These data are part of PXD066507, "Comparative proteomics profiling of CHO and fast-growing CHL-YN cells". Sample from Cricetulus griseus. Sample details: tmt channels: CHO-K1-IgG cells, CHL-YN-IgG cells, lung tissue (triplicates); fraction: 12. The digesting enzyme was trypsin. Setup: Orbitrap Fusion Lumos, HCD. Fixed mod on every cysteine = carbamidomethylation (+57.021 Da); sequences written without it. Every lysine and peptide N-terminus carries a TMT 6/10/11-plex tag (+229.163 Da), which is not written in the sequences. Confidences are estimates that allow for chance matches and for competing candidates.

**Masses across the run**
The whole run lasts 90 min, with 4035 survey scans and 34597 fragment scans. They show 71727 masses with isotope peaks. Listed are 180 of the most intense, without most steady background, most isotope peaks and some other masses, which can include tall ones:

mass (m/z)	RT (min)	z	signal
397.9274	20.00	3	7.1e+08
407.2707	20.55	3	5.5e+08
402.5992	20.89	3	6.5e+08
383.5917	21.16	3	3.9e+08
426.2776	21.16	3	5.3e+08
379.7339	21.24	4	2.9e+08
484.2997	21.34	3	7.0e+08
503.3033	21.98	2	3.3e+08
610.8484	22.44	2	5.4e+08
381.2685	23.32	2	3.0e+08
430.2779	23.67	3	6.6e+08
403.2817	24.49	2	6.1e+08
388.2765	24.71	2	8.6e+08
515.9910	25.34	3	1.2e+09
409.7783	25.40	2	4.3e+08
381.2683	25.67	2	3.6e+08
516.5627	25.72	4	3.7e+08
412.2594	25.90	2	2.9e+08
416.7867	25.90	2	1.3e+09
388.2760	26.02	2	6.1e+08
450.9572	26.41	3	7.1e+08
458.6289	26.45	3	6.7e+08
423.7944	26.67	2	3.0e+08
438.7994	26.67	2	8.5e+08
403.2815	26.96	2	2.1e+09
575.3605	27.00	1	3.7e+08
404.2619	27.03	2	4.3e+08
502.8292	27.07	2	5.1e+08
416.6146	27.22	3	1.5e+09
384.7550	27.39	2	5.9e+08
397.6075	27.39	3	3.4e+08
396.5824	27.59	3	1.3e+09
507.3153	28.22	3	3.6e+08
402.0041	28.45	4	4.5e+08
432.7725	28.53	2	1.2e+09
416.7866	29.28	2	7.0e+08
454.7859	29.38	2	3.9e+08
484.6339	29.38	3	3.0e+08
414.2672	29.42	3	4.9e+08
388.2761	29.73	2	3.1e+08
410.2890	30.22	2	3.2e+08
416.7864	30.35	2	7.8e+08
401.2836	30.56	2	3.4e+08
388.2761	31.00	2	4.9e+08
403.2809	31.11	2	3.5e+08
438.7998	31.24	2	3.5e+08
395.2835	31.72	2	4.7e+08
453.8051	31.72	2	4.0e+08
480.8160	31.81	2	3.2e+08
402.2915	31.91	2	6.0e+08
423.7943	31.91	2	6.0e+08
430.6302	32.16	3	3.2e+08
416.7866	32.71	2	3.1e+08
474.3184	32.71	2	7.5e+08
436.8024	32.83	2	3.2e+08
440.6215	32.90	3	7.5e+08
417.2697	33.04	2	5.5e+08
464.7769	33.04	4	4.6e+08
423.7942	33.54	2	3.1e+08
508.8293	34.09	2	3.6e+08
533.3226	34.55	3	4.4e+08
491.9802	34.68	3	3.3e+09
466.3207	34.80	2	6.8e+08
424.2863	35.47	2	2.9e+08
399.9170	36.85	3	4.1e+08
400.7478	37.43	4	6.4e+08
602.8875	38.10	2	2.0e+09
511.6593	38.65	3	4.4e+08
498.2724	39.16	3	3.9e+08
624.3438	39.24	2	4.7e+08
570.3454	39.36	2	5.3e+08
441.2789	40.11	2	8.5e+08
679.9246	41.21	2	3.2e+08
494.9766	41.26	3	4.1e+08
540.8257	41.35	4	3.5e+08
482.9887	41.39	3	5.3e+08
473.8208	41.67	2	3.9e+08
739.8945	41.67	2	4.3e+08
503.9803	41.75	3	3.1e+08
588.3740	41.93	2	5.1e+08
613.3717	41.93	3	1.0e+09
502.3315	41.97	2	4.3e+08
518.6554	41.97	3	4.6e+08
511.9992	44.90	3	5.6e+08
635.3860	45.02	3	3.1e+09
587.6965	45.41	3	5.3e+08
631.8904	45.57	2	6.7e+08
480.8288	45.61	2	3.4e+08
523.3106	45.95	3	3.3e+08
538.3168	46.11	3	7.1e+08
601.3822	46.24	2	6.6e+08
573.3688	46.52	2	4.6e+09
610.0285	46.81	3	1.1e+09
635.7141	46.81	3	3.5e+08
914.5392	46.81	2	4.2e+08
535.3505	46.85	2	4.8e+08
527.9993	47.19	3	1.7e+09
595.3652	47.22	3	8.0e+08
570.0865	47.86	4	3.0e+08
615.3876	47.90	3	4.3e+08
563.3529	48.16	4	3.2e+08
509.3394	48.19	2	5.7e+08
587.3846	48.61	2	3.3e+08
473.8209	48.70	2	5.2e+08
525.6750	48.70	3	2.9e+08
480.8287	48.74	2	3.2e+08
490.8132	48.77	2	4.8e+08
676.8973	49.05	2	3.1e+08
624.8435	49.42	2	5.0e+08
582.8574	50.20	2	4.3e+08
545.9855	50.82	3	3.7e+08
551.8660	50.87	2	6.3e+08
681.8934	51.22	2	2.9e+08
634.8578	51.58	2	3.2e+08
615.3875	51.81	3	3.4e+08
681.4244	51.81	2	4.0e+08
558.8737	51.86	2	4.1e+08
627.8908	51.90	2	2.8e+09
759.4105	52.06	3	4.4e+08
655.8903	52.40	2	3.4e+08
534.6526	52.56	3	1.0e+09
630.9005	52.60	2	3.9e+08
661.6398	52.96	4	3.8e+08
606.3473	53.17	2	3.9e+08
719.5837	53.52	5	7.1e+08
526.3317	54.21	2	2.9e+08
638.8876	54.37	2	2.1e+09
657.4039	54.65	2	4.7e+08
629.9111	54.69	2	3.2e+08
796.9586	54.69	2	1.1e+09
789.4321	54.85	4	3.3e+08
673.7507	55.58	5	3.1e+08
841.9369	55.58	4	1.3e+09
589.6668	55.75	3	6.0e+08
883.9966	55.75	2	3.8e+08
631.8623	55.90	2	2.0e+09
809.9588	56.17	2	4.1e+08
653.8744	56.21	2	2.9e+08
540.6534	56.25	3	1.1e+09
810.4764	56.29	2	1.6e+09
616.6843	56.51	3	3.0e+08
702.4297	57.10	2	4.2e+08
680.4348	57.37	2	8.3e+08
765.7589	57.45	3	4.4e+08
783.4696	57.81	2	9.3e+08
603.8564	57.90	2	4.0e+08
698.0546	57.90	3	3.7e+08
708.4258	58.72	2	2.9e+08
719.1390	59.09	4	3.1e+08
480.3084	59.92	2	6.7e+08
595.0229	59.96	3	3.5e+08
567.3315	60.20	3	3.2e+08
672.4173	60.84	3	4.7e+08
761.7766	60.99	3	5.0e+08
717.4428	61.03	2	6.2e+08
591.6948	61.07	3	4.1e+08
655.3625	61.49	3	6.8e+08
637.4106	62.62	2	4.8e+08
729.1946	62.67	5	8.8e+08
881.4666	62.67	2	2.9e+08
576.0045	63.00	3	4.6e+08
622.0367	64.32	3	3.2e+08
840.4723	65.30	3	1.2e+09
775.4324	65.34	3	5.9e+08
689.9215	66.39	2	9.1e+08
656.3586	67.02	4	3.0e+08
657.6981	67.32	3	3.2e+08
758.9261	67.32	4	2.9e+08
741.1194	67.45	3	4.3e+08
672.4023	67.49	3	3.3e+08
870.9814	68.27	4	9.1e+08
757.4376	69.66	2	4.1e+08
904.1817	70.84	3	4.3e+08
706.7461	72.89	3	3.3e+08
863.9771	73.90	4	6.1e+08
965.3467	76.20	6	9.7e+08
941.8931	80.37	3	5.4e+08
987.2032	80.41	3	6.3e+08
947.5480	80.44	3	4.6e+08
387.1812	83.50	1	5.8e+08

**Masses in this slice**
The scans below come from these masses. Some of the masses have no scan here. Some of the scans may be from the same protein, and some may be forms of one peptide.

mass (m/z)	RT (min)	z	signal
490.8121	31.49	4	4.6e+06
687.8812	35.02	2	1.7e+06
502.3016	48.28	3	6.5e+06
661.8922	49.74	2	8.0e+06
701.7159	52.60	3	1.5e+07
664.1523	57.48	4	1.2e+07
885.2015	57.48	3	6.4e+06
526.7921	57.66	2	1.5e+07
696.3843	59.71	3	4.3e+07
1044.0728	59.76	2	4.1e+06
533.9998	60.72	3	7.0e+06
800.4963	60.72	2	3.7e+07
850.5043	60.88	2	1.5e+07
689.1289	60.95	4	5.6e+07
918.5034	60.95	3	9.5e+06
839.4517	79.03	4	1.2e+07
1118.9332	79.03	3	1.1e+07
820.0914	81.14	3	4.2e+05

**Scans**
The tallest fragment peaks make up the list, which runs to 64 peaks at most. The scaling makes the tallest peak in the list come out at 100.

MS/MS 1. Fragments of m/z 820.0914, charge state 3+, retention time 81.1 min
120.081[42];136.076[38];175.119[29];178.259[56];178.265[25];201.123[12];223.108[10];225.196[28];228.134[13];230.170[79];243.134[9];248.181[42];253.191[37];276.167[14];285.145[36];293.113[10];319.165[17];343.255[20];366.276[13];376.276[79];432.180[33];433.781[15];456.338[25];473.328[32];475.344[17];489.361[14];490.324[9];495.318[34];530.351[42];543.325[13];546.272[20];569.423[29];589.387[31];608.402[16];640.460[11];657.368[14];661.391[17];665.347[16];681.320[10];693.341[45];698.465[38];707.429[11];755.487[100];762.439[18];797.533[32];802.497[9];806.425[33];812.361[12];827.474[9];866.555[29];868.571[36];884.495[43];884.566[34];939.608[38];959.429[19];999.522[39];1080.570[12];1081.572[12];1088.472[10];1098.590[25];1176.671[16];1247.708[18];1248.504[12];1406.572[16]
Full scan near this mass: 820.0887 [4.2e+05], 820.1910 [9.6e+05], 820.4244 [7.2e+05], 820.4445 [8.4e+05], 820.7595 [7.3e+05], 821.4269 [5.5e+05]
Best hit: LLIADLAISACEFMFEETR (confidence 0.99)
Assigned peaks:
120.081[42] (F immonium);136.076[38] (unassigned);175.119[29] (y1+);178.259[56] (unassigned);178.265[25] (unassigned);201.123[12] (unassigned);223.108[10] (unassigned);225.196[28] (unassigned);228.134[13] (unassigned);230.170[79] (tag ion);243.134[9] (unassigned);248.181[42] (unassigned);253.191[37] (unassigned);276.167[14] (y2+);285.145[36] (unassigned);293.113[10] (unassigned);319.165[17] (unassigned);343.255[20] (b1+);366.276[13] (unassigned);376.276[79] (unassigned);432.180[33] (unassigned);433.781[15] (unassigned);456.338[25] (b2+);473.328[32] (unassigned);475.344[17] (unassigned);489.361[14] (unassigned);490.324[9] (unassigned);495.318[34] (unassigned);530.351[42] (unassigned);543.325[13] (unassigned);546.272[20] (unassigned);569.423[29] (b3+);589.387[31] (unassigned);608.402[16] (unassigned);640.460[11] (b4+);657.368[14] (unassigned);661.391[17] (unassigned);665.347[16] (unassigned);681.320[10] (y5+);693.341[45] (unassigned);698.465[38] (unassigned);707.429[11] (unassigned);755.487[100] (b5+);762.439[18] (unassigned);797.533[32] (unassigned);802.497[9] (unassigned);806.425[33] (unassigned);812.361[12] (y6+);827.474[9] (unassigned);866.555[29] (unassigned);868.571[36] (b6+);884.495[43] (unassigned);884.566[34] (unassigned);939.608[38] (b7+);959.429[19] (y7+);999.522[39] (unassigned);1080.570[12] (unassigned);1081.572[12] (unassigned);1088.472[10] (y8+);1098.590[25] (unassigned);1176.671[16] (unassigned);1247.708[18] (unassigned);1248.504[12] (y9+);1406.572[16] (y11+)

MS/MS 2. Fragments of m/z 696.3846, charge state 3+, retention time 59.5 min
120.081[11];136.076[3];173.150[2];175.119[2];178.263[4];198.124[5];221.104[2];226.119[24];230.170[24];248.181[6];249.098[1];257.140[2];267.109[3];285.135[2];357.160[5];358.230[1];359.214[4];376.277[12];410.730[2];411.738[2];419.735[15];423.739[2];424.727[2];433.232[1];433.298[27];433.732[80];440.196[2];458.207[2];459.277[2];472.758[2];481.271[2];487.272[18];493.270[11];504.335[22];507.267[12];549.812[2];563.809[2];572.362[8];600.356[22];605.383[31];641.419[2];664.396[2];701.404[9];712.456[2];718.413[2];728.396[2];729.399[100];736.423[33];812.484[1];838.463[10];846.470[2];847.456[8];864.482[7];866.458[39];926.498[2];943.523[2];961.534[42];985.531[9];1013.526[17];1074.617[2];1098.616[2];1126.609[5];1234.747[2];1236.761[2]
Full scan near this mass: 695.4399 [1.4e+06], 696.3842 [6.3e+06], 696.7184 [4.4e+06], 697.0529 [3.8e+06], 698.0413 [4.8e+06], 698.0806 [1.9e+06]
Best hit: EQIEHFIPQMTAGK (confidence 0.99)
Assigned peaks:
120.081[11] (F immonium);136.076[3] (unassigned);173.150[2] (unassigned);175.119[2] (unassigned);178.263[4] (unassigned);198.124[5] (int PQ-CO);221.104[2] (unassigned);226.119[24] (int PQ);230.170[24] (tag ion);248.181[6] (unassigned);249.098[1] (int EH-H2O);257.140[2] (int HF-CO);267.109[3] (int EH);285.135[2] (int HF);357.160[5] (int PQM);358.230[1] (unassigned);359.214[4] (b1+);376.277[12] (y1+);410.730[2] (unassigned);411.738[2] (unassigned);419.735[15] (unassigned);423.739[2] (y6-H2O++);424.727[2] (b5-H2O++);433.232[1] (unassigned);433.298[27] (y2+);433.732[80] (b5++);440.196[2] (unassigned);458.207[2] (int PQMT);459.277[2] (a2+);472.758[2] (y7-NH3++);481.271[2] (y7++);487.272[18] (b2+);493.270[11] (unassigned);504.335[22] (y3+);507.267[12] (b6++);549.812[2] (unassigned);563.809[2] (b7++);572.362[8] (a3+);600.356[22] (b3+);605.383[31] (y4+);641.419[2] (unassigned);664.396[2] (unassigned);701.404[9] (a4+);712.456[2] (unassigned);718.413[2] (y5-H2O+);728.396[2] (unassigned);729.399[100] (b4+);736.423[33] (y5+);812.484[1] (unassigned);838.463[10] (a5+);846.470[2] (y6-H2O+);847.456[8] (y6-NH3+);864.482[7] (y6+);866.458[39] (b5+);926.498[2] (unassigned);943.523[2] (y7-H2O+);961.534[42] (y7+);985.531[9] (a6+);1013.526[17] (b6+);1074.617[2] (y8+);1098.616[2] (a7+);1126.609[5] (b7+);1234.747[2] (unassigned);1236.761[2] (unassigned)

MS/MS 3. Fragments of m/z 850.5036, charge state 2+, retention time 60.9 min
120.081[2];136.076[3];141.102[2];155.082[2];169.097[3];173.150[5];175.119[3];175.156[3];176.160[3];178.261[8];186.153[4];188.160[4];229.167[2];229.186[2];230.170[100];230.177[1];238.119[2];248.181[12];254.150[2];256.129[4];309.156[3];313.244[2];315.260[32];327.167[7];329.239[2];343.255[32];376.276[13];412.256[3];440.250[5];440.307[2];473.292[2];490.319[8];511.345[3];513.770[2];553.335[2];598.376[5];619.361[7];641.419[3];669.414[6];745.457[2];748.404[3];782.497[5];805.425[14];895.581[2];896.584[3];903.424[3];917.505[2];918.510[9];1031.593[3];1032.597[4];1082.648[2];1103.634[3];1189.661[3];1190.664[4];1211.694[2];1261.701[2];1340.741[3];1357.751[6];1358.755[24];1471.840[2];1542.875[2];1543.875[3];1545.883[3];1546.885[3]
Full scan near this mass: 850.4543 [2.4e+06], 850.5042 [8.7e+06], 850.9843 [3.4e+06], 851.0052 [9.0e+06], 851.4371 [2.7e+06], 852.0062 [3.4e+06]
Best hit: LPASALLGEENK (confidence 0.99)
Assigned peaks:
120.081[2] (unassigned);136.076[3] (unassigned);141.102[2] (unassigned);155.082[2] (unassigned);169.097[3] (unassigned);173.150[5] (unassigned);175.119[3] (unassigned);175.156[3] (unassigned);176.160[3] (unassigned);178.261[8] (unassigned);186.153[4] (unassigned);188.160[4] (unassigned);229.167[2] (unassigned);229.186[2] (unassigned);230.170[100] (tag ion);230.177[1] (unassigned);238.119[2] (int PAS-H2O);248.181[12] (unassigned);254.150[2] (unassigned);256.129[4] (int PAS);309.156[3] (unassigned);313.244[2] (unassigned);315.260[32] (a1+);327.167[7] (int PASA);329.239[2] (unassigned);343.255[32] (b1+);376.276[13] (y1+);412.256[3] (unassigned);440.250[5] (int PASAL);440.307[2] (b2+);473.292[2] (y2-NH3+);490.319[8] (y2+);511.345[3] (b3+);513.770[2] (unassigned);553.335[2] (int PASALL);598.376[5] (b4+);619.361[7] (y3+);641.419[3] (a5+);669.414[6] (b5+);745.457[2] (unassigned);748.404[3] (y4+);782.497[5] (b6+);805.425[14] (y5+);895.581[2] (b7+);896.584[3] (b7+ iso1);903.424[3] (unassigned);917.505[2] (unassigned);918.510[9] (y6+);1031.593[3] (y7+);1032.597[4] (unassigned);1082.648[2] (unassigned);1103.634[3] (unassigned);1189.661[3] (y9+);1190.664[4] (unassigned);1211.694[2] (unassigned);1261.701[2] (unassigned);1340.741[3] (unassigned);1357.751[6] (y11+);1358.755[24] (unassigned);1471.840[2] (unassigned);1542.875[2] (unassigned);1543.875[3] (unassigned);1545.883[3] (unassigned);1546.885[3] (unassigned)

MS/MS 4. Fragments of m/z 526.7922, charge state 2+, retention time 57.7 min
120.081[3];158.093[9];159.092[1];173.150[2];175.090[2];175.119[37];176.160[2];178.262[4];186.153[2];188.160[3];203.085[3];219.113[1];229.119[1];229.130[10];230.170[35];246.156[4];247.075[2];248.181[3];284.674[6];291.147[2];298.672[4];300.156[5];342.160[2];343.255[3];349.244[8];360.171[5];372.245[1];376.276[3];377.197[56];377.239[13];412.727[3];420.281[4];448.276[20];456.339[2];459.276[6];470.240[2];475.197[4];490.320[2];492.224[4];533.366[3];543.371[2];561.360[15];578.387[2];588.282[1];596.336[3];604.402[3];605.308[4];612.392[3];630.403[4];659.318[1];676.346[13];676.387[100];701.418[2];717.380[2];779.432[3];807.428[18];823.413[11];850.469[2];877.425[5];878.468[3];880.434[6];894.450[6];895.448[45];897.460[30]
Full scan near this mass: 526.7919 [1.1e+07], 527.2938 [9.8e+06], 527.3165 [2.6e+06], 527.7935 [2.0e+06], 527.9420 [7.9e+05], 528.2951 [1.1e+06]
Best hit: FALDMAR (confidence 0.99)
Assigned peaks:
120.081[3] (F immonium);158.093[9] (y1-NH3+);159.092[1] (unassigned);173.150[2] (unassigned);175.090[2] (int MA-CO);175.119[37] (y1+);176.160[2] (unassigned);178.262[4] (unassigned);186.153[2] (unassigned);188.160[3] (unassigned);203.085[3] (int MA);219.113[1] (unassigned);229.119[1] (int LD);229.130[10] (y2-NH3+);230.170[35] (tag ion);246.156[4] (y2+);247.075[2] (int DM);248.181[3] (unassigned);284.674[6] (unassigned);291.147[2] (unassigned);298.672[4] (unassigned);300.156[5] (int ALD);342.160[2] (unassigned);343.255[3] (unassigned);349.244[8] (a1+);360.171[5] (y3-NH3+);372.245[1] (unassigned);376.276[3] (unassigned);377.197[56] (y3+);377.239[13] (b1+);412.727[3] (unassigned);420.281[4] (a2+);448.276[20] (b2+);456.339[2] (unassigned);459.276[6] (unassigned);470.240[2] (unassigned);475.197[4] (y4-NH3+);490.320[2] (unassigned);492.224[4] (y4+);533.366[3] (a3+);543.371[2] (unassigned);561.360[15] (b3+);578.387[2] (unassigned);588.282[1] (y5-NH3+);596.336[3] (unassigned);604.402[3] (unassigned);605.308[4] (y5+);612.392[3] (unassigned);630.403[4] (unassigned);659.318[1] (y6-NH3+);676.346[13] (y6+);676.387[100] (b4+);701.418[2] (unassigned);717.380[2] (unassigned);779.432[3] (a5+);807.428[18] (b5+);823.413[11] (unassigned);850.469[2] (a6+);877.425[5] (unassigned);878.468[3] (b6+);880.434[6] (unassigned);894.450[6] (unassigned);895.448[45] (unassigned);897.460[30] (unassigned)

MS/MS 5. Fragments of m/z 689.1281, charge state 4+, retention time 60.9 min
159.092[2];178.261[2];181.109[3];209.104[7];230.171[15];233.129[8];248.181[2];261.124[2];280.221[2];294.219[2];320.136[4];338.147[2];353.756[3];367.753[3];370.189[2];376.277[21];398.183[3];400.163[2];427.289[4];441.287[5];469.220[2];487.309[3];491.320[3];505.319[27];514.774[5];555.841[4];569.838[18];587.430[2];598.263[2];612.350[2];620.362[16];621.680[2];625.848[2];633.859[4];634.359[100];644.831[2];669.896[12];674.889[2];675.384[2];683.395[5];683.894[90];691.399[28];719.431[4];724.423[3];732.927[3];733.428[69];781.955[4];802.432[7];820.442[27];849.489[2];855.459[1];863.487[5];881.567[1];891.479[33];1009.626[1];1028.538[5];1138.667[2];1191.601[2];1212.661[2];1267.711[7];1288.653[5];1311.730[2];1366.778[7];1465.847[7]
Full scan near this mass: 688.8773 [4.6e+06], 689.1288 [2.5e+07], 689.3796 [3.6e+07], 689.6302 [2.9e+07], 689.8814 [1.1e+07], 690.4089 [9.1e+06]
Best hit: KFFQEEVVPYHAEWEK (confidence 0.99)
Assigned peaks:
159.092[2] (W immonium);178.261[2] (unassigned);181.109[3] (int HA-CO);209.104[7] (int HA);230.171[15] (tag ion);233.129[8] (int PY-CO);248.181[2] (unassigned);261.124[2] (int PY);280.221[2] (unassigned);294.219[2] (b1++);320.136[4] (int HAE-H2O);338.147[2] (int HAE);353.756[3] (unassigned);367.753[3] (b2++);370.189[2] (unassigned);376.277[21] (y1+);398.183[3] (int PYH);400.163[2] (unassigned);427.289[4] (unassigned);441.287[5] (b3++);469.220[2] (int PYHA);487.309[3] (y2-H2O+);491.320[3] (unassigned);505.319[27] (y2+);514.774[5] (y6++);555.841[4] (unassigned);569.838[18] (b5++);587.430[2] (b1+);598.263[2] (int PYHAE);612.350[2] (unassigned);620.362[16] (unassigned);621.680[2] (b11+++);625.848[2] (b6-NH3++);633.859[4] (unassigned);634.359[100] (b6++);644.831[2] (y8++);669.896[12] (unassigned);674.889[2] (b7-H2O++);675.384[2] (b7-NH3++);683.395[5] (unassigned);683.894[90] (b7++);691.399[28] (y3+);719.431[4] (unassigned);724.423[3] (b8-H2O++);732.927[3] (unassigned);733.428[69] (b8++);781.955[4] (b9++);802.432[7] (y4-H2O+);820.442[27] (y4+);849.489[2] (unassigned);855.459[1] (unassigned);863.487[5] (b10++);881.567[1] (b3+);891.479[33] (y5+);1009.626[1] (b4+);1028.538[5] (y6+);1138.667[2] (b5+);1191.601[2] (y7+);1212.661[2] (unassigned);1267.711[7] (b6+);1288.653[5] (y8+);1311.730[2] (unassigned);1366.778[7] (b7+);1465.847[7] (b8+)

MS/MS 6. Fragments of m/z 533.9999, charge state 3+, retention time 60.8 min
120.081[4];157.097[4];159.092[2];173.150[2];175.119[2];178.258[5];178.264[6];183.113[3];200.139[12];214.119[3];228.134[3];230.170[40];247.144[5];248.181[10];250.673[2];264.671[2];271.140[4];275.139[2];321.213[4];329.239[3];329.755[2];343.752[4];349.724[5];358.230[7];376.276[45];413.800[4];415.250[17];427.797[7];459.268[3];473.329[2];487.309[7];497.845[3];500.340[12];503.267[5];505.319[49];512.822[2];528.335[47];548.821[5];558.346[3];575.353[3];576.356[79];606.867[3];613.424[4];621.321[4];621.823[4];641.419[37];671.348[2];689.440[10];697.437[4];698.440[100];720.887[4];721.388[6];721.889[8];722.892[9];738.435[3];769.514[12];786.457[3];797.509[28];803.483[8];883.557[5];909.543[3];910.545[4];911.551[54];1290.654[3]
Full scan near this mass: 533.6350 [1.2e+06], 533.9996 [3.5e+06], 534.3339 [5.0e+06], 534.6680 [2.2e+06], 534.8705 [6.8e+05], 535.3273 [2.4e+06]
Best hit: QGLLGVNIAEK (confidence 0.99)
Assigned peaks:
120.081[4] (unassigned);157.097[4] (int GV);159.092[2] (unassigned);173.150[2] (unassigned);175.119[2] (unassigned);178.258[5] (unassigned);178.264[6] (unassigned);183.113[3] (unassigned);200.139[12] (int NI-CO);214.119[3] (int VN);228.134[3] (int NI);230.170[40] (tag ion);247.144[5] (unassigned);248.181[10] (unassigned);250.673[2] (unassigned);264.671[2] (unassigned);271.140[4] (int GVN);275.139[2] (unassigned);321.213[4] (unassigned);329.239[3] (unassigned);329.755[2] (unassigned);343.752[4] (unassigned);349.724[5] (unassigned);358.230[7] (b1+);376.276[45] (y1+);413.800[4] (unassigned);415.250[17] (b2+);427.797[7] (unassigned);459.268[3] (unassigned);473.329[2] (unassigned);487.309[7] (y2-H2O+);497.845[3] (unassigned);500.340[12] (a3+);503.267[5] (unassigned);505.319[49] (y2+);512.822[2] (unassigned);528.335[47] (b3+);548.821[5] (unassigned);558.346[3] (y3-H2O+);575.353[3] (unassigned);576.356[79] (y3+);606.867[3] (unassigned);613.424[4] (a4+);621.321[4] (unassigned);621.823[4] (unassigned);641.419[37] (b4+);671.348[2] (unassigned);689.440[10] (y4+);697.437[4] (unassigned);698.440[100] (b5+);720.887[4] (unassigned);721.388[6] (unassigned);721.889[8] (unassigned);722.892[9] (unassigned);738.435[3] (unassigned);769.514[12] (a6+);786.457[3] (y5-NH3+);797.509[28] (b6+);803.483[8] (y5+);883.557[5] (a7+);909.543[3] (unassigned);910.545[4] (unassigned);911.551[54] (b7+);1290.654[3] (unassigned)

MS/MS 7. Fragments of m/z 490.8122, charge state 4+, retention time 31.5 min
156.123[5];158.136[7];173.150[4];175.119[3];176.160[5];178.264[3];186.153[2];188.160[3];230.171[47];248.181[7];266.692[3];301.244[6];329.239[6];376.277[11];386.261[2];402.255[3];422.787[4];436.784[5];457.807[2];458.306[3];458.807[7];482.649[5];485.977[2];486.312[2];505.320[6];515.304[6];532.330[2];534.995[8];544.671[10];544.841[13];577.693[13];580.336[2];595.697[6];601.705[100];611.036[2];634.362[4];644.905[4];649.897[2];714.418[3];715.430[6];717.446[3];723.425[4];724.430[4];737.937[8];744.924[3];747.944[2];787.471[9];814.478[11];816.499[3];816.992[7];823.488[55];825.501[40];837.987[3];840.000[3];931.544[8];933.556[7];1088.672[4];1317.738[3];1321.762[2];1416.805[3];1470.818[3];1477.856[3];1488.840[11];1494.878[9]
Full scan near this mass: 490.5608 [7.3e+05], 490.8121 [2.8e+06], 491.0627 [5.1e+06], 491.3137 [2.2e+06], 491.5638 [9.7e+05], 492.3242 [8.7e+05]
Best hit: VGEKPKEEK (confidence 0.99)
Assigned peaks:
156.123[5] (unassigned);158.136[7] (unassigned);173.150[4] (unassigned);175.119[3] (unassigned);176.160[5] (unassigned);178.264[3] (unassigned);186.153[2] (unassigned);188.160[3] (unassigned);230.171[47] (tag ion);248.181[7] (unassigned);266.692[3] (unassigned);301.244[6] (a1+);329.239[6] (b1+);376.277[11] (y1+);386.261[2] (b2+);402.255[3] (unassigned);422.787[4] (unassigned);436.784[5] (b4++);457.807[2] (unassigned);458.306[3] (unassigned);458.807[7] (unassigned);482.649[5] (y6+++);485.977[2] (b7+++);486.312[2] (prec-H2O++++);505.320[6] (y2+);515.304[6] (b3+);532.330[2] (unassigned);534.995[8] (unassigned);544.671[10] (y8+++);544.841[13] (y5++);577.693[13] (unassigned);580.336[2] (unassigned);595.697[6] (unassigned);601.705[100] (unassigned);611.036[2] (unassigned);634.362[4] (y3+);644.905[4] (unassigned);649.897[2] (unassigned);714.418[3] (unassigned);715.430[6] (unassigned);717.446[3] (unassigned);723.425[4] (unassigned);724.430[4] (unassigned);737.937[8] (unassigned);744.924[3] (unassigned);747.944[2] (unassigned);787.471[9] (unassigned);814.478[11] (unassigned);816.499[3] (y8++);816.992[7] (unassigned);823.488[55] (unassigned);825.501[40] (unassigned);837.987[3] (unassigned);840.000[3] (unassigned);931.544[8] (unassigned);933.556[7] (unassigned);1088.672[4] (y5+);1317.738[3] (unassigned);1321.762[2] (unassigned);1416.805[3] (unassigned);1470.818[3] (unassigned);1477.856[3] (unassigned);1488.840[11] (unassigned);1494.878[9] (unassigned)

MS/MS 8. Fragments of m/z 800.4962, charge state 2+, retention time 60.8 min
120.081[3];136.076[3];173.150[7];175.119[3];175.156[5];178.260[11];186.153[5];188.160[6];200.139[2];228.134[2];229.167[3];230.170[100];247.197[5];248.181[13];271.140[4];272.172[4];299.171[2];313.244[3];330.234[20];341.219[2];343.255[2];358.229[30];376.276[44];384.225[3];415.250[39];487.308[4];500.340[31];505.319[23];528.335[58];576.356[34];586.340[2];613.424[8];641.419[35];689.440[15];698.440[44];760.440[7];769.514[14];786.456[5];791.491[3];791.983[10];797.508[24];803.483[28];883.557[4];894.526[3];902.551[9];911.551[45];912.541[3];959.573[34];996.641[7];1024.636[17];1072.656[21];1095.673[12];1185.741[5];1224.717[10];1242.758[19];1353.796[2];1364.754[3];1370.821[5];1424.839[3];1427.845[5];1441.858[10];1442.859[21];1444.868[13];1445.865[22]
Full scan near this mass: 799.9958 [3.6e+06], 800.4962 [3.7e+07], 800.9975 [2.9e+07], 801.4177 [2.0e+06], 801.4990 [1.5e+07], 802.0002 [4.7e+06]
Same neutral mass as scan 6, at another charge and at about the same time. Recurring here: scan 6's b5+, b6+, b7+, y1+, y2+, y3+, y4+ and y5+.
Best hit: QGLLGVNIAEK (confidence 0.99)
Assigned peaks:
120.081[3] (unassigned);136.076[3] (unassigned);173.150[7] (unassigned);175.119[3] (unassigned);175.156[5] (unassigned);178.260[11] (unassigned);186.153[5] (unassigned);188.160[6] (unassigned);200.139[2] (int NI-CO);228.134[2] (int NI);229.167[3] (unassigned);230.170[100] (tag ion);247.197[5] (unassigned);248.181[13] (unassigned);271.140[4] (int GVN);272.172[4] (unassigned);299.171[2] (int NIA);313.244[3] (unassigned);330.234[20] (a1+);341.219[2] (int GLLG);343.255[2] (unassigned);358.229[30] (b1+);376.276[44] (y1+);384.225[3] (int LGVN);415.250[39] (b2+);487.308[4] (y2-H2O+);500.340[31] (a3+);505.319[23] (y2+);528.335[58] (b3+);576.356[34] (y3+);586.340[2] (unassigned);613.424[8] (a4+);641.419[35] (b4+);689.440[15] (y4+);698.440[44] (b5+);760.440[7] (unassigned);769.514[14] (a6+);786.456[5] (y5-NH3+);791.491[3] (prec-H2O++);791.983[10] (prec-NH3++);797.508[24] (b6+);803.483[28] (y5+);883.557[4] (a7+);894.526[3] (b7-NH3+);902.551[9] (y6+);911.551[45] (b7+);912.541[3] (unassigned);959.573[34] (y7+);996.641[7] (a8+);1024.636[17] (b8+);1072.656[21] (y8+);1095.673[12] (b9+);1185.741[5] (y9+);1224.717[10] (b10+);1242.758[19] (y10+);1353.796[2] (unassigned);1364.754[3] (unassigned);1370.821[5] (unassigned);1424.839[3] (unassigned);1427.845[5] (unassigned);1441.858[10] (unassigned);1442.859[21] (unassigned);1444.868[13] (unassigned);1445.865[22] (unassigned)

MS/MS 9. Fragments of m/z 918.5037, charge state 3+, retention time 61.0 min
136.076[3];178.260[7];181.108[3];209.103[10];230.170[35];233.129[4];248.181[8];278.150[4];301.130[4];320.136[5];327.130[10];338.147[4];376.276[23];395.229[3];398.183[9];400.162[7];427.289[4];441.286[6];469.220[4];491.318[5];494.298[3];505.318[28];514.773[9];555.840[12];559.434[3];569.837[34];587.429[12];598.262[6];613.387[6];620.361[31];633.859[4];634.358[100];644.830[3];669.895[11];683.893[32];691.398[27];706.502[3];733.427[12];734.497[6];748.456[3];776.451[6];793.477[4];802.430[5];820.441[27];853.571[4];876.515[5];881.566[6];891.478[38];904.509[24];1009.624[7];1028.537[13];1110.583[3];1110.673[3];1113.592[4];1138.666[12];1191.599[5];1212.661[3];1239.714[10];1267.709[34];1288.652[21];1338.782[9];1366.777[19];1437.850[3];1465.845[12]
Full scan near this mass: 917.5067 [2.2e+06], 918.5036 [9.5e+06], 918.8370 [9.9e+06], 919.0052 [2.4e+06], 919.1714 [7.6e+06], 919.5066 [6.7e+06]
Same neutral mass as scan 5, in a different charge state and at about the same time. The peaks in common include that scan's y3+, y4+, y5+, y6+, y6++, y7+, y8+ and y8++.
Best hit: KFFQEEVVPYHAEWEK (confidence 0.99)
Assigned peaks:
136.076[3] (Y immonium);178.260[7] (unassigned);181.108[3] (int HA-CO);209.103[10] (int HA);230.170[35] (tag ion);233.129[4] (unassigned);248.181[8] (unassigned);278.150[4] (unassigned);301.130[4] (int YH);320.136[5] (int HAE-H2O);327.130[10] (unassigned);338.147[4] (int HAE);376.276[23] (y1+);395.229[3] (unassigned);398.183[9] (int PYH);400.162[7] (unassigned);427.289[4] (unassigned);441.286[6] (b3++);469.220[4] (int PYHA);491.318[5] (unassigned);494.298[3] (unassigned);505.318[28] (y2+);514.773[9] (y6++);555.840[12] (unassigned);559.434[3] (a1+);569.837[34] (b5++);587.429[12] (b1+);598.262[6] (int PYHAE);613.387[6] (unassigned);620.361[31] (unassigned);633.859[4] (unassigned);634.358[100] (b6++);644.830[3] (y8++);669.895[11] (unassigned);683.893[32] (b7++);691.398[27] (y3+);706.502[3] (a2+);733.427[12] (b8++);734.497[6] (b2+);748.456[3] (unassigned);776.451[6] (unassigned);793.477[4] (unassigned);802.430[5] (y4-H2O+);820.441[27] (y4+);853.571[4] (a3+);876.515[5] (unassigned);881.566[6] (b3+);891.478[38] (y5+);904.509[24] (unassigned);1009.624[7] (b4+);1028.537[13] (y6+);1110.583[3] (unassigned);1110.673[3] (a5+);1113.592[4] (unassigned);1138.666[12] (b5+);1191.599[5] (y7+);1212.661[3] (unassigned);1239.714[10] (a6+);1267.709[34] (b6+);1288.652[21] (y8+);1338.782[9] (a7+);1366.777[19] (b7+);1437.850[3] (a8+);1465.845[12] (b8+)

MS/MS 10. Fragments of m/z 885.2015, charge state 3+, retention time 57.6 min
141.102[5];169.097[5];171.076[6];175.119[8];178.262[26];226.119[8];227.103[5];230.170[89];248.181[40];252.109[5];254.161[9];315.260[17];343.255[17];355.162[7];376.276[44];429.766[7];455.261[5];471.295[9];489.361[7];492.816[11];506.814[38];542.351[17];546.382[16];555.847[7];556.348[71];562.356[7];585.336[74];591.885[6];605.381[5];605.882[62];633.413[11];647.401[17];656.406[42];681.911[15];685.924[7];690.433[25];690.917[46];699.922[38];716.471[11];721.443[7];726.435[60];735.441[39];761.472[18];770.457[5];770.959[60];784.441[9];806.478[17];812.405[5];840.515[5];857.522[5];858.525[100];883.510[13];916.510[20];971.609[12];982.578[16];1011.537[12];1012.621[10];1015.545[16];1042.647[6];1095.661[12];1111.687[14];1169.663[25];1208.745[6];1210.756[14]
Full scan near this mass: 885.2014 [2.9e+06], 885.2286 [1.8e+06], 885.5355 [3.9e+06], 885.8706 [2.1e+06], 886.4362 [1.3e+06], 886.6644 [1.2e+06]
Best hit: EKPQAVVTSAAAALPAGSGIK (confidence 0.99)
Assigned peaks:
141.102[5] (int PA-CO);169.097[5] (int PA);171.076[6] (unassigned);175.119[8] (unassigned);178.262[26] (unassigned);226.119[8] (int PQ);227.103[5] (unassigned);230.170[89] (tag ion);248.181[40] (unassigned);252.109[5] (unassigned);254.161[9] (unassigned);315.260[17] (unassigned);343.255[17] (unassigned);355.162[7] (unassigned);376.276[44] (y1+);429.766[7] (y7++);455.261[5] (unassigned);471.295[9] (b4++);489.361[7] (y2+);492.816[11] (unassigned);506.814[38] (b5++);542.351[17] (unassigned);546.382[16] (y3+);555.847[7] (unassigned);556.348[71] (b6++);562.356[7] (unassigned);585.336[74] (unassigned);591.885[6] (unassigned);605.381[5] (unassigned);605.882[62] (b7++);633.413[11] (y4+);647.401[17] (b8-H2O++);656.406[42] (b8++);681.911[15] (unassigned);685.924[7] (unassigned);690.433[25] (y5+);690.917[46] (b9-H2O++);699.922[38] (b9++);716.471[11] (b2+);721.443[7] (unassigned);726.435[60] (b10-H2O++);735.441[39] (b10++);761.472[18] (y6+);770.457[5] (unassigned);770.959[60] (b11++);784.441[9] (unassigned);806.478[17] (b12++);812.405[5] (unassigned);840.515[5] (y7-H2O+);857.522[5] (unassigned);858.525[100] (y7+);883.510[13] (unassigned);916.510[20] (unassigned);971.609[12] (y8+);982.578[16] (b16++);1011.537[12] (unassigned);1012.621[10] (b5+);1015.545[16] (unassigned);1042.647[6] (y9+);1095.661[12] (unassigned);1111.687[14] (b6+);1169.663[25] (unassigned);1208.745[6] (unassigned);1210.756[14] (b7+)
Likely also present: IPEQSVVLLHACAHNPTGVDPRPEQWK, charge 4, m/z 884.98; its peaks: y2+ 562.356, b5+ 784.441, b6+ 883.510, y5+ 916.510, b8+ 1095.661, y7+ 1169.663, b9+ 1208.745

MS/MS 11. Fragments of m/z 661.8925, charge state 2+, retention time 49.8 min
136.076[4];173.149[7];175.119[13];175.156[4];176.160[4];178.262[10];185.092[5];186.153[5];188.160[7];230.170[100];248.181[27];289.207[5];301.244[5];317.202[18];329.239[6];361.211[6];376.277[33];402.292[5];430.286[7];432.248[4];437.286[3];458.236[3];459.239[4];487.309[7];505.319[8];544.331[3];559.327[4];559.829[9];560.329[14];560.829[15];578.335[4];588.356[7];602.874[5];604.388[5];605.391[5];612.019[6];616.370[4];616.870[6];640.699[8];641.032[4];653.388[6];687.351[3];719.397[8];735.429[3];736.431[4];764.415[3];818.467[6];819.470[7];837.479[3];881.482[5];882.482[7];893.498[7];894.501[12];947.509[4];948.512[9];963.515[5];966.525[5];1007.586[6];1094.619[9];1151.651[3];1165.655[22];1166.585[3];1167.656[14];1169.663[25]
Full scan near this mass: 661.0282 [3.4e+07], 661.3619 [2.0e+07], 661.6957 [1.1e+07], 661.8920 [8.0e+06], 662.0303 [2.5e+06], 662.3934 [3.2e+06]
Best hit: SIGTMVEK (confidence 0.99)
Assigned peaks:
136.076[4] (unassigned);173.149[7] (unassigned);175.119[13] (unassigned);175.156[4] (unassigned);176.160[4] (unassigned);178.262[10] (unassigned);185.092[5] (unassigned);186.153[5] (unassigned);188.160[7] (unassigned);230.170[100] (tag ion);248.181[27] (unassigned);289.207[5] (a1+);301.244[5] (unassigned);317.202[18] (b1+);329.239[6] (unassigned);361.211[6] (unassigned);376.277[33] (y1+);402.292[5] (a2+);430.286[7] (b2+);432.248[4] (unassigned);437.286[3] (unassigned);458.236[3] (unassigned);459.239[4] (unassigned);487.309[7] (b3+);505.319[8] (y2+);544.331[3] (unassigned);559.327[4] (unassigned);559.829[9] (unassigned);560.329[14] (unassigned);560.829[15] (unassigned);578.335[4] (unassigned);588.356[7] (b4+);602.874[5] (unassigned);604.388[5] (y3+);605.391[5] (unassigned);612.019[6] (unassigned);616.370[4] (unassigned);616.870[6] (unassigned);640.699[8] (unassigned);641.032[4] (unassigned);653.388[6] (unassigned);687.351[3] (unassigned);719.397[8] (b5+);735.429[3] (y4+);736.431[4] (unassigned);764.415[3] (unassigned);818.467[6] (b6+);819.470[7] (unassigned);837.479[3] (unassigned);881.482[5] (unassigned);882.482[7] (unassigned);893.498[7] (y6+);894.501[12] (unassigned);947.509[4] (b7+);948.512[9] (unassigned);963.515[5] (unassigned);966.525[5] (unassigned);1007.586[6] (unassigned);1094.619[9] (unassigned);1151.651[3] (unassigned);1165.655[22] (unassigned);1166.585[3] (unassigned);1167.656[14] (unassigned);1169.663[25] (unassigned)

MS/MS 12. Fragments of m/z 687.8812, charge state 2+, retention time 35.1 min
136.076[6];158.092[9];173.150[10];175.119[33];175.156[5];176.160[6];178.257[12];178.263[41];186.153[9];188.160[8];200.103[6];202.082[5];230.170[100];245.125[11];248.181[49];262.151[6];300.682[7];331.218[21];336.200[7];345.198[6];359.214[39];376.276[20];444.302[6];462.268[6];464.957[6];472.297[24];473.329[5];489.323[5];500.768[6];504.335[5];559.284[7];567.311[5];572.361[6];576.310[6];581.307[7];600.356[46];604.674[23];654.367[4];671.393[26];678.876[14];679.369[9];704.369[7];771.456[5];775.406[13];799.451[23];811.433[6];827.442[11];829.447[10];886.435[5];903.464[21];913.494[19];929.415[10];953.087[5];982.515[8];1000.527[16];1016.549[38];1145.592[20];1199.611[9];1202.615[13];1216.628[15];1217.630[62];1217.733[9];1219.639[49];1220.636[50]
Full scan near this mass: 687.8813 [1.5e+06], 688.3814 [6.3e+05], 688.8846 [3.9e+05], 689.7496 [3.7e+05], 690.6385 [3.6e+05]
Best hit: ELQAQNSLSR (confidence 0.99)
Assigned peaks:
136.076[6] (unassigned);158.092[9] (y1-NH3+);173.150[10] (unassigned);175.119[33] (y1+);175.156[5] (unassigned);176.160[6] (unassigned);178.257[12] (unassigned);178.263[41] (unassigned);186.153[9] (unassigned);188.160[8] (unassigned);200.103[6] (int QA);202.082[5] (int NS);230.170[100] (tag ion);245.125[11] (y2-NH3+);248.181[49] (unassigned);262.151[6] (y2+);300.682[7] (unassigned);331.218[21] (a1+);336.200[7] (unassigned);345.198[6] (unassigned);359.214[39] (b1+);376.276[20] (unassigned);444.302[6] (a2+);462.268[6] (y4+);464.957[6] (unassigned);472.297[24] (b2+);473.329[5] (unassigned);489.323[5] (unassigned);500.768[6] (unassigned);504.335[5] (unassigned);559.284[7] (y5-NH3+);567.311[5] (unassigned);572.361[6] (a3+);576.310[6] (y5+);581.307[7] (unassigned);600.356[46] (b3+);604.674[23] (unassigned);654.367[4] (b4-NH3+);671.393[26] (b4+);678.876[14] (prec-H2O++);679.369[9] (prec-NH3++);704.369[7] (y6+);771.456[5] (a5+);775.406[13] (y7+);799.451[23] (b5+);811.433[6] (unassigned);827.442[11] (unassigned);829.447[10] (unassigned);886.435[5] (y8-NH3+);903.464[21] (y8+);913.494[19] (b6+);929.415[10] (unassigned);953.087[5] (unassigned);982.515[8] (b7-H2O+);1000.527[16] (b7+);1016.549[38] (y9+);1145.592[20] (unassigned);1199.611[9] (unassigned);1202.615[13] (unassigned);1216.628[15] (unassigned);1217.630[62] (unassigned);1217.733[9] (unassigned);1219.639[49] (unassigned);1220.636[50] (unassigned)

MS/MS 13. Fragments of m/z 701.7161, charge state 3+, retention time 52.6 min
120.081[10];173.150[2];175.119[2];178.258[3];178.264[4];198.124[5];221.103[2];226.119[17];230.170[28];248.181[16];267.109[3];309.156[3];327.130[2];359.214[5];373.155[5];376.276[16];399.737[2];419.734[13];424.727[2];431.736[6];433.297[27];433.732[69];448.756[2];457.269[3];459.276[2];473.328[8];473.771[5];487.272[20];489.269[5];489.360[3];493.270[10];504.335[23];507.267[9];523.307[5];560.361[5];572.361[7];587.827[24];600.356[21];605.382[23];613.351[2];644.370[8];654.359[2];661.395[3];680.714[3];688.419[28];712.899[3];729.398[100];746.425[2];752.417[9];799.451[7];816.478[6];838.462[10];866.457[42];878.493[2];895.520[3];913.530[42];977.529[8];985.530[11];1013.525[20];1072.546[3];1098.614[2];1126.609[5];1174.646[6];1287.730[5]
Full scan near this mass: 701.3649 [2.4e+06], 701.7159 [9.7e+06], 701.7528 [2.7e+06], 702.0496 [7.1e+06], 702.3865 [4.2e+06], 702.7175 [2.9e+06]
Relative to scan 2, the neutral mass is about 15.99 Da heavier. The peaks in common include scan 2's b5++, b6+, b6++, b7+, y1+, y2+, y3+ and y4+. Moved by the same mass, divided by the ion's charge: that scan's y5+ to 752.417, y7+ to 977.529, y7++ to 489.269.
Best hit: EQIEHFIPQM[Oxidation]TAGK (confidence 0.99)
Assigned peaks:
120.081[10] (F immonium);173.150[2] (unassigned);175.119[2] (unassigned);178.258[3] (unassigned);178.264[4] (unassigned);198.124[5] (int PQ-CO);221.103[2] (unassigned);226.119[17] (int PQ);230.170[28] (tag ion);248.181[16] (unassigned);267.109[3] (int EH);309.156[3] (unassigned);327.130[2] (unassigned);359.214[5] (b1+);373.155[5] (int PQM[Oxidation]);376.276[16] (y1+);399.737[2] (unassigned);419.734[13] (unassigned);424.727[2] (b5-H2O++);431.736[6] (y6-H2O++);433.297[27] (y2+);433.732[69] (b5++);448.756[2] (unassigned);457.269[3] (y7-CH4SO++);459.276[2] (a2+);473.328[8] (unassigned);473.771[5] (unassigned);487.272[20] (b2+);489.269[5] (y7++);489.360[3] (unassigned);493.270[10] (unassigned);504.335[23] (y3+);507.267[9] (b6++);523.307[5] (unassigned);560.361[5] (unassigned);572.361[7] (a3+);587.827[24] (unassigned);600.356[21] (b3+);605.382[23] (y4+);613.351[2] (unassigned);644.370[8] (unassigned);654.359[2] (unassigned);661.395[3] (unassigned);680.714[3] (unassigned);688.419[28] (y5-CH4SO+);712.899[3] (unassigned);729.398[100] (b4+);746.425[2] (unassigned);752.417[9] (y5+);799.451[7] (unassigned);816.478[6] (y6-CH4SO+);838.462[10] (a5+);866.457[42] (b5+);878.493[2] (unassigned);895.520[3] (unassigned);913.530[42] (y7-CH4SO+);977.529[8] (y7+);985.530[11] (a6+);1013.525[20] (b6+);1072.546[3] (unassigned);1098.614[2] (a7+);1126.609[5] (b7+);1174.646[6] (unassigned);1287.730[5] (unassigned)

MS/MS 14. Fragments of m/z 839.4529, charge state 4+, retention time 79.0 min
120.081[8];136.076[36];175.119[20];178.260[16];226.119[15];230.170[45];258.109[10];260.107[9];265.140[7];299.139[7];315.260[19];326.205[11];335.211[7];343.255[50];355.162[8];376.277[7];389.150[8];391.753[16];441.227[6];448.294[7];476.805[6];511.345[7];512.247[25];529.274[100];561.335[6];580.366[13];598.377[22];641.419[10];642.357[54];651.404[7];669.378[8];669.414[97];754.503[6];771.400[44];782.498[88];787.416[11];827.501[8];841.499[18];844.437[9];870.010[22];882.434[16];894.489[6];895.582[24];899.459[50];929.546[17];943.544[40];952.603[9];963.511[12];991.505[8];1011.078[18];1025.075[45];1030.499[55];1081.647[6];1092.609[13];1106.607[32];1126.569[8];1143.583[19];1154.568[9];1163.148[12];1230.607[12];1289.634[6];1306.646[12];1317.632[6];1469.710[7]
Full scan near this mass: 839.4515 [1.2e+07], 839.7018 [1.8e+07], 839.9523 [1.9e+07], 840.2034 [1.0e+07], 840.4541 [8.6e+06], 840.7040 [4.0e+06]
Compared with scan 3, this peptide measures about 1654.79 Da heavier. Recurring here: scan 3's b1+, b3+, b4+, b5+, b6+ and b7+.
Best hit: LPASALLGEENKGFYYLMQELPQER (confidence 0.99)
Assigned peaks:
120.081[8] (F immonium);136.076[36] (Y immonium);175.119[20] (y1+);178.260[16] (unassigned);226.119[15] (int PQ);230.170[45] (tag ion);258.109[10] (int QE);260.107[9] (int MQ);265.140[7] (y4++);299.139[7] (unassigned);315.260[19] (a1+);326.205[11] (unassigned);335.211[7] (unassigned);343.255[50] (b1+);355.162[8] (int PQE);376.277[7] (unassigned);389.150[8] (int MQE);391.753[16] (unassigned);441.227[6] (y7-H2O++);448.294[7] (unassigned);476.805[6] (unassigned);511.345[7] (b3+);512.247[25] (y4-NH3+);529.274[100] (y4+);561.335[6] (unassigned);580.366[13] (b4-H2O+);598.377[22] (b4+);641.419[10] (a5+);642.357[54] (y5+);651.404[7] (b5-H2O+);669.378[8] (unassigned);669.414[97] (b5+);754.503[6] (a6+);771.400[44] (y6+);782.498[88] (b6+);787.416[11] (unassigned);827.501[8] (unassigned);841.499[18] (b12++);844.437[9] (unassigned);870.010[22] (b13++);882.434[16] (y7-NH3+);894.489[6] (unassigned);895.582[24] (b7+);899.459[50] (y7+);929.546[17] (unassigned);943.544[40] (b14++);952.603[9] (b8+);963.511[12] (unassigned);991.505[8] (unassigned);1011.078[18] (unassigned);1025.075[45] (b15++);1030.499[55] (y8+);1081.647[6] (b9+);1092.609[13] (unassigned);1106.607[32] (b16++);1126.569[8] (unassigned);1143.583[19] (y9+);1154.568[9] (unassigned);1163.148[12] (b17++);1230.607[12] (y18++);1289.634[6] (unassigned);1306.646[12] (y10+);1317.632[6] (unassigned);1469.710[7] (y11+)

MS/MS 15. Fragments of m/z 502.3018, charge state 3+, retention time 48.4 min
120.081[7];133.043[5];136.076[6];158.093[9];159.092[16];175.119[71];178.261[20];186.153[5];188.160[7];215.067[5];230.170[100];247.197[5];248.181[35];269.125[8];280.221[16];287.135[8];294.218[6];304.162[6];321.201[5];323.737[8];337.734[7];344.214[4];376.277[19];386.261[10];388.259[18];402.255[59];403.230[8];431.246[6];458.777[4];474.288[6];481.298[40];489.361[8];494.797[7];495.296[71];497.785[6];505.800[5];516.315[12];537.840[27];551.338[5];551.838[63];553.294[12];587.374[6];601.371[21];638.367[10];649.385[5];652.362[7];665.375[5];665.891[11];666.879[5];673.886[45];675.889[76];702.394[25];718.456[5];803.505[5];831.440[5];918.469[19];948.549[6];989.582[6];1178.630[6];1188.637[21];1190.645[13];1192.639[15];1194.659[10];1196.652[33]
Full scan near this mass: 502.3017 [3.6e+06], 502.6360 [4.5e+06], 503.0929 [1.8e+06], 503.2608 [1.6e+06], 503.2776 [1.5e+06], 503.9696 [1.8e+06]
Best hit: KSEWLVER (confidence 0.99)
Assigned peaks:
120.081[7] (unassigned);133.043[5] (unassigned);136.076[6] (unassigned);158.093[9] (y1-NH3+);159.092[16] (W immonium);175.119[71] (y1+);178.261[20] (unassigned);186.153[5] (unassigned);188.160[7] (unassigned);215.067[5] (unassigned);230.170[100] (tag ion);247.197[5] (unassigned);248.181[35] (unassigned);269.125[8] (unassigned);280.221[16] (unassigned);287.135[8] (y2-NH3+);294.218[6] (b1++);304.162[6] (y2+);321.201[5] (unassigned);323.737[8] (unassigned);337.734[7] (b2++);344.214[4] (unassigned);376.277[19] (unassigned);386.261[10] (unassigned);388.259[18] (unassigned);402.255[59] (b3++);403.230[8] (y3+);431.246[6] (unassigned);458.777[4] (unassigned);474.288[6] (unassigned);481.298[40] (unassigned);489.361[8] (unassigned);494.797[7] (unassigned);495.296[71] (b4++);497.785[6] (unassigned);505.800[5] (unassigned);516.315[12] (y4+);537.840[27] (unassigned);551.338[5] (unassigned);551.838[63] (b5++);553.294[12] (unassigned);587.374[6] (unassigned);601.371[21] (b6++);638.367[10] (unassigned);649.385[5] (unassigned);652.362[7] (unassigned);665.375[5] (unassigned);665.891[11] (b7++);666.879[5] (unassigned);673.886[45] (unassigned);675.889[76] (unassigned);702.394[25] (y5+);718.456[5] (unassigned);803.505[5] (b3+);831.440[5] (y6+);918.469[19] (y7+);948.549[6] (unassigned);989.582[6] (b4+);1178.630[6] (unassigned);1188.637[21] (unassigned);1190.645[13] (unassigned);1192.639[15] (unassigned);1194.659[10] (unassigned);1196.652[33] (unassigned)

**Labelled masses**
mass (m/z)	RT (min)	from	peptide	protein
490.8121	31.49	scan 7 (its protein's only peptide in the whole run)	VGEKPKEEK	Lmod1 (rests on one peptide)
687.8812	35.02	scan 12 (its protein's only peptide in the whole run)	ELQAQNSLSR	Nagk (rests on one peptide)
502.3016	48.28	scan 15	KSEWLVER	Mipep
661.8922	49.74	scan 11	SIGTMVEK	Mipep
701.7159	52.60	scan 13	EQIEHFIPQM[Oxidation]TAGK	Acadl
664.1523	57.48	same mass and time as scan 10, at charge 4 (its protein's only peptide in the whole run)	EKPQAVVTSAAAALPAGSGIK	Craniofacial development protein 1 (G3I4P0) (rests on one peptide)
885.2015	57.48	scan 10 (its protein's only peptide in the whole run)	EKPQAVVTSAAAALPAGSGIK	Craniofacial development protein 1 (G3I4P0) (rests on one peptide)
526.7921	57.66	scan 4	FALDMAR	ilk
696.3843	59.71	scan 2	EQIEHFIPQMTAGK	Acadl
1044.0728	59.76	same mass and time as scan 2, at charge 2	EQIEHFIPQMTAGK	Acadl
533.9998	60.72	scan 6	QGLLGVNIAEK	Acadl
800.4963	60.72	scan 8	QGLLGVNIAEK	Acadl
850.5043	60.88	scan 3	LPASALLGEENK	Acadl
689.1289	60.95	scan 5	KFFQEEVVPYHAEWEK	Acadl
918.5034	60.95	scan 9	KFFQEEVVPYHAEWEK	Acadl
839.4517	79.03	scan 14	LPASALLGEENKGFYYLMQELPQER	Acadl
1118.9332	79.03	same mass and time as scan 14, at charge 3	LPASALLGEENKGFYYLMQELPQER	Acadl
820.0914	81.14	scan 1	LLIADLAISACEFMFEETR	Acadl

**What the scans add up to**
- Scans 1, 2, 3, 5, 6, 8, 9, 13 and 14: 6 peptides of Long-chain specific acyl-CoA dehydrogenase, mitochondrial (Acadl, A0A061IJV6). These scans cover residues 66-81, 96-106, 152-165 and 268-311 of its 430 residues.
- Scans 11 and 15: 2 peptides of Mitochondrial intermediate peptidase (Mipep, G3H8R2). These scans cover residues 92-99 and 149-156 of its 718 residues.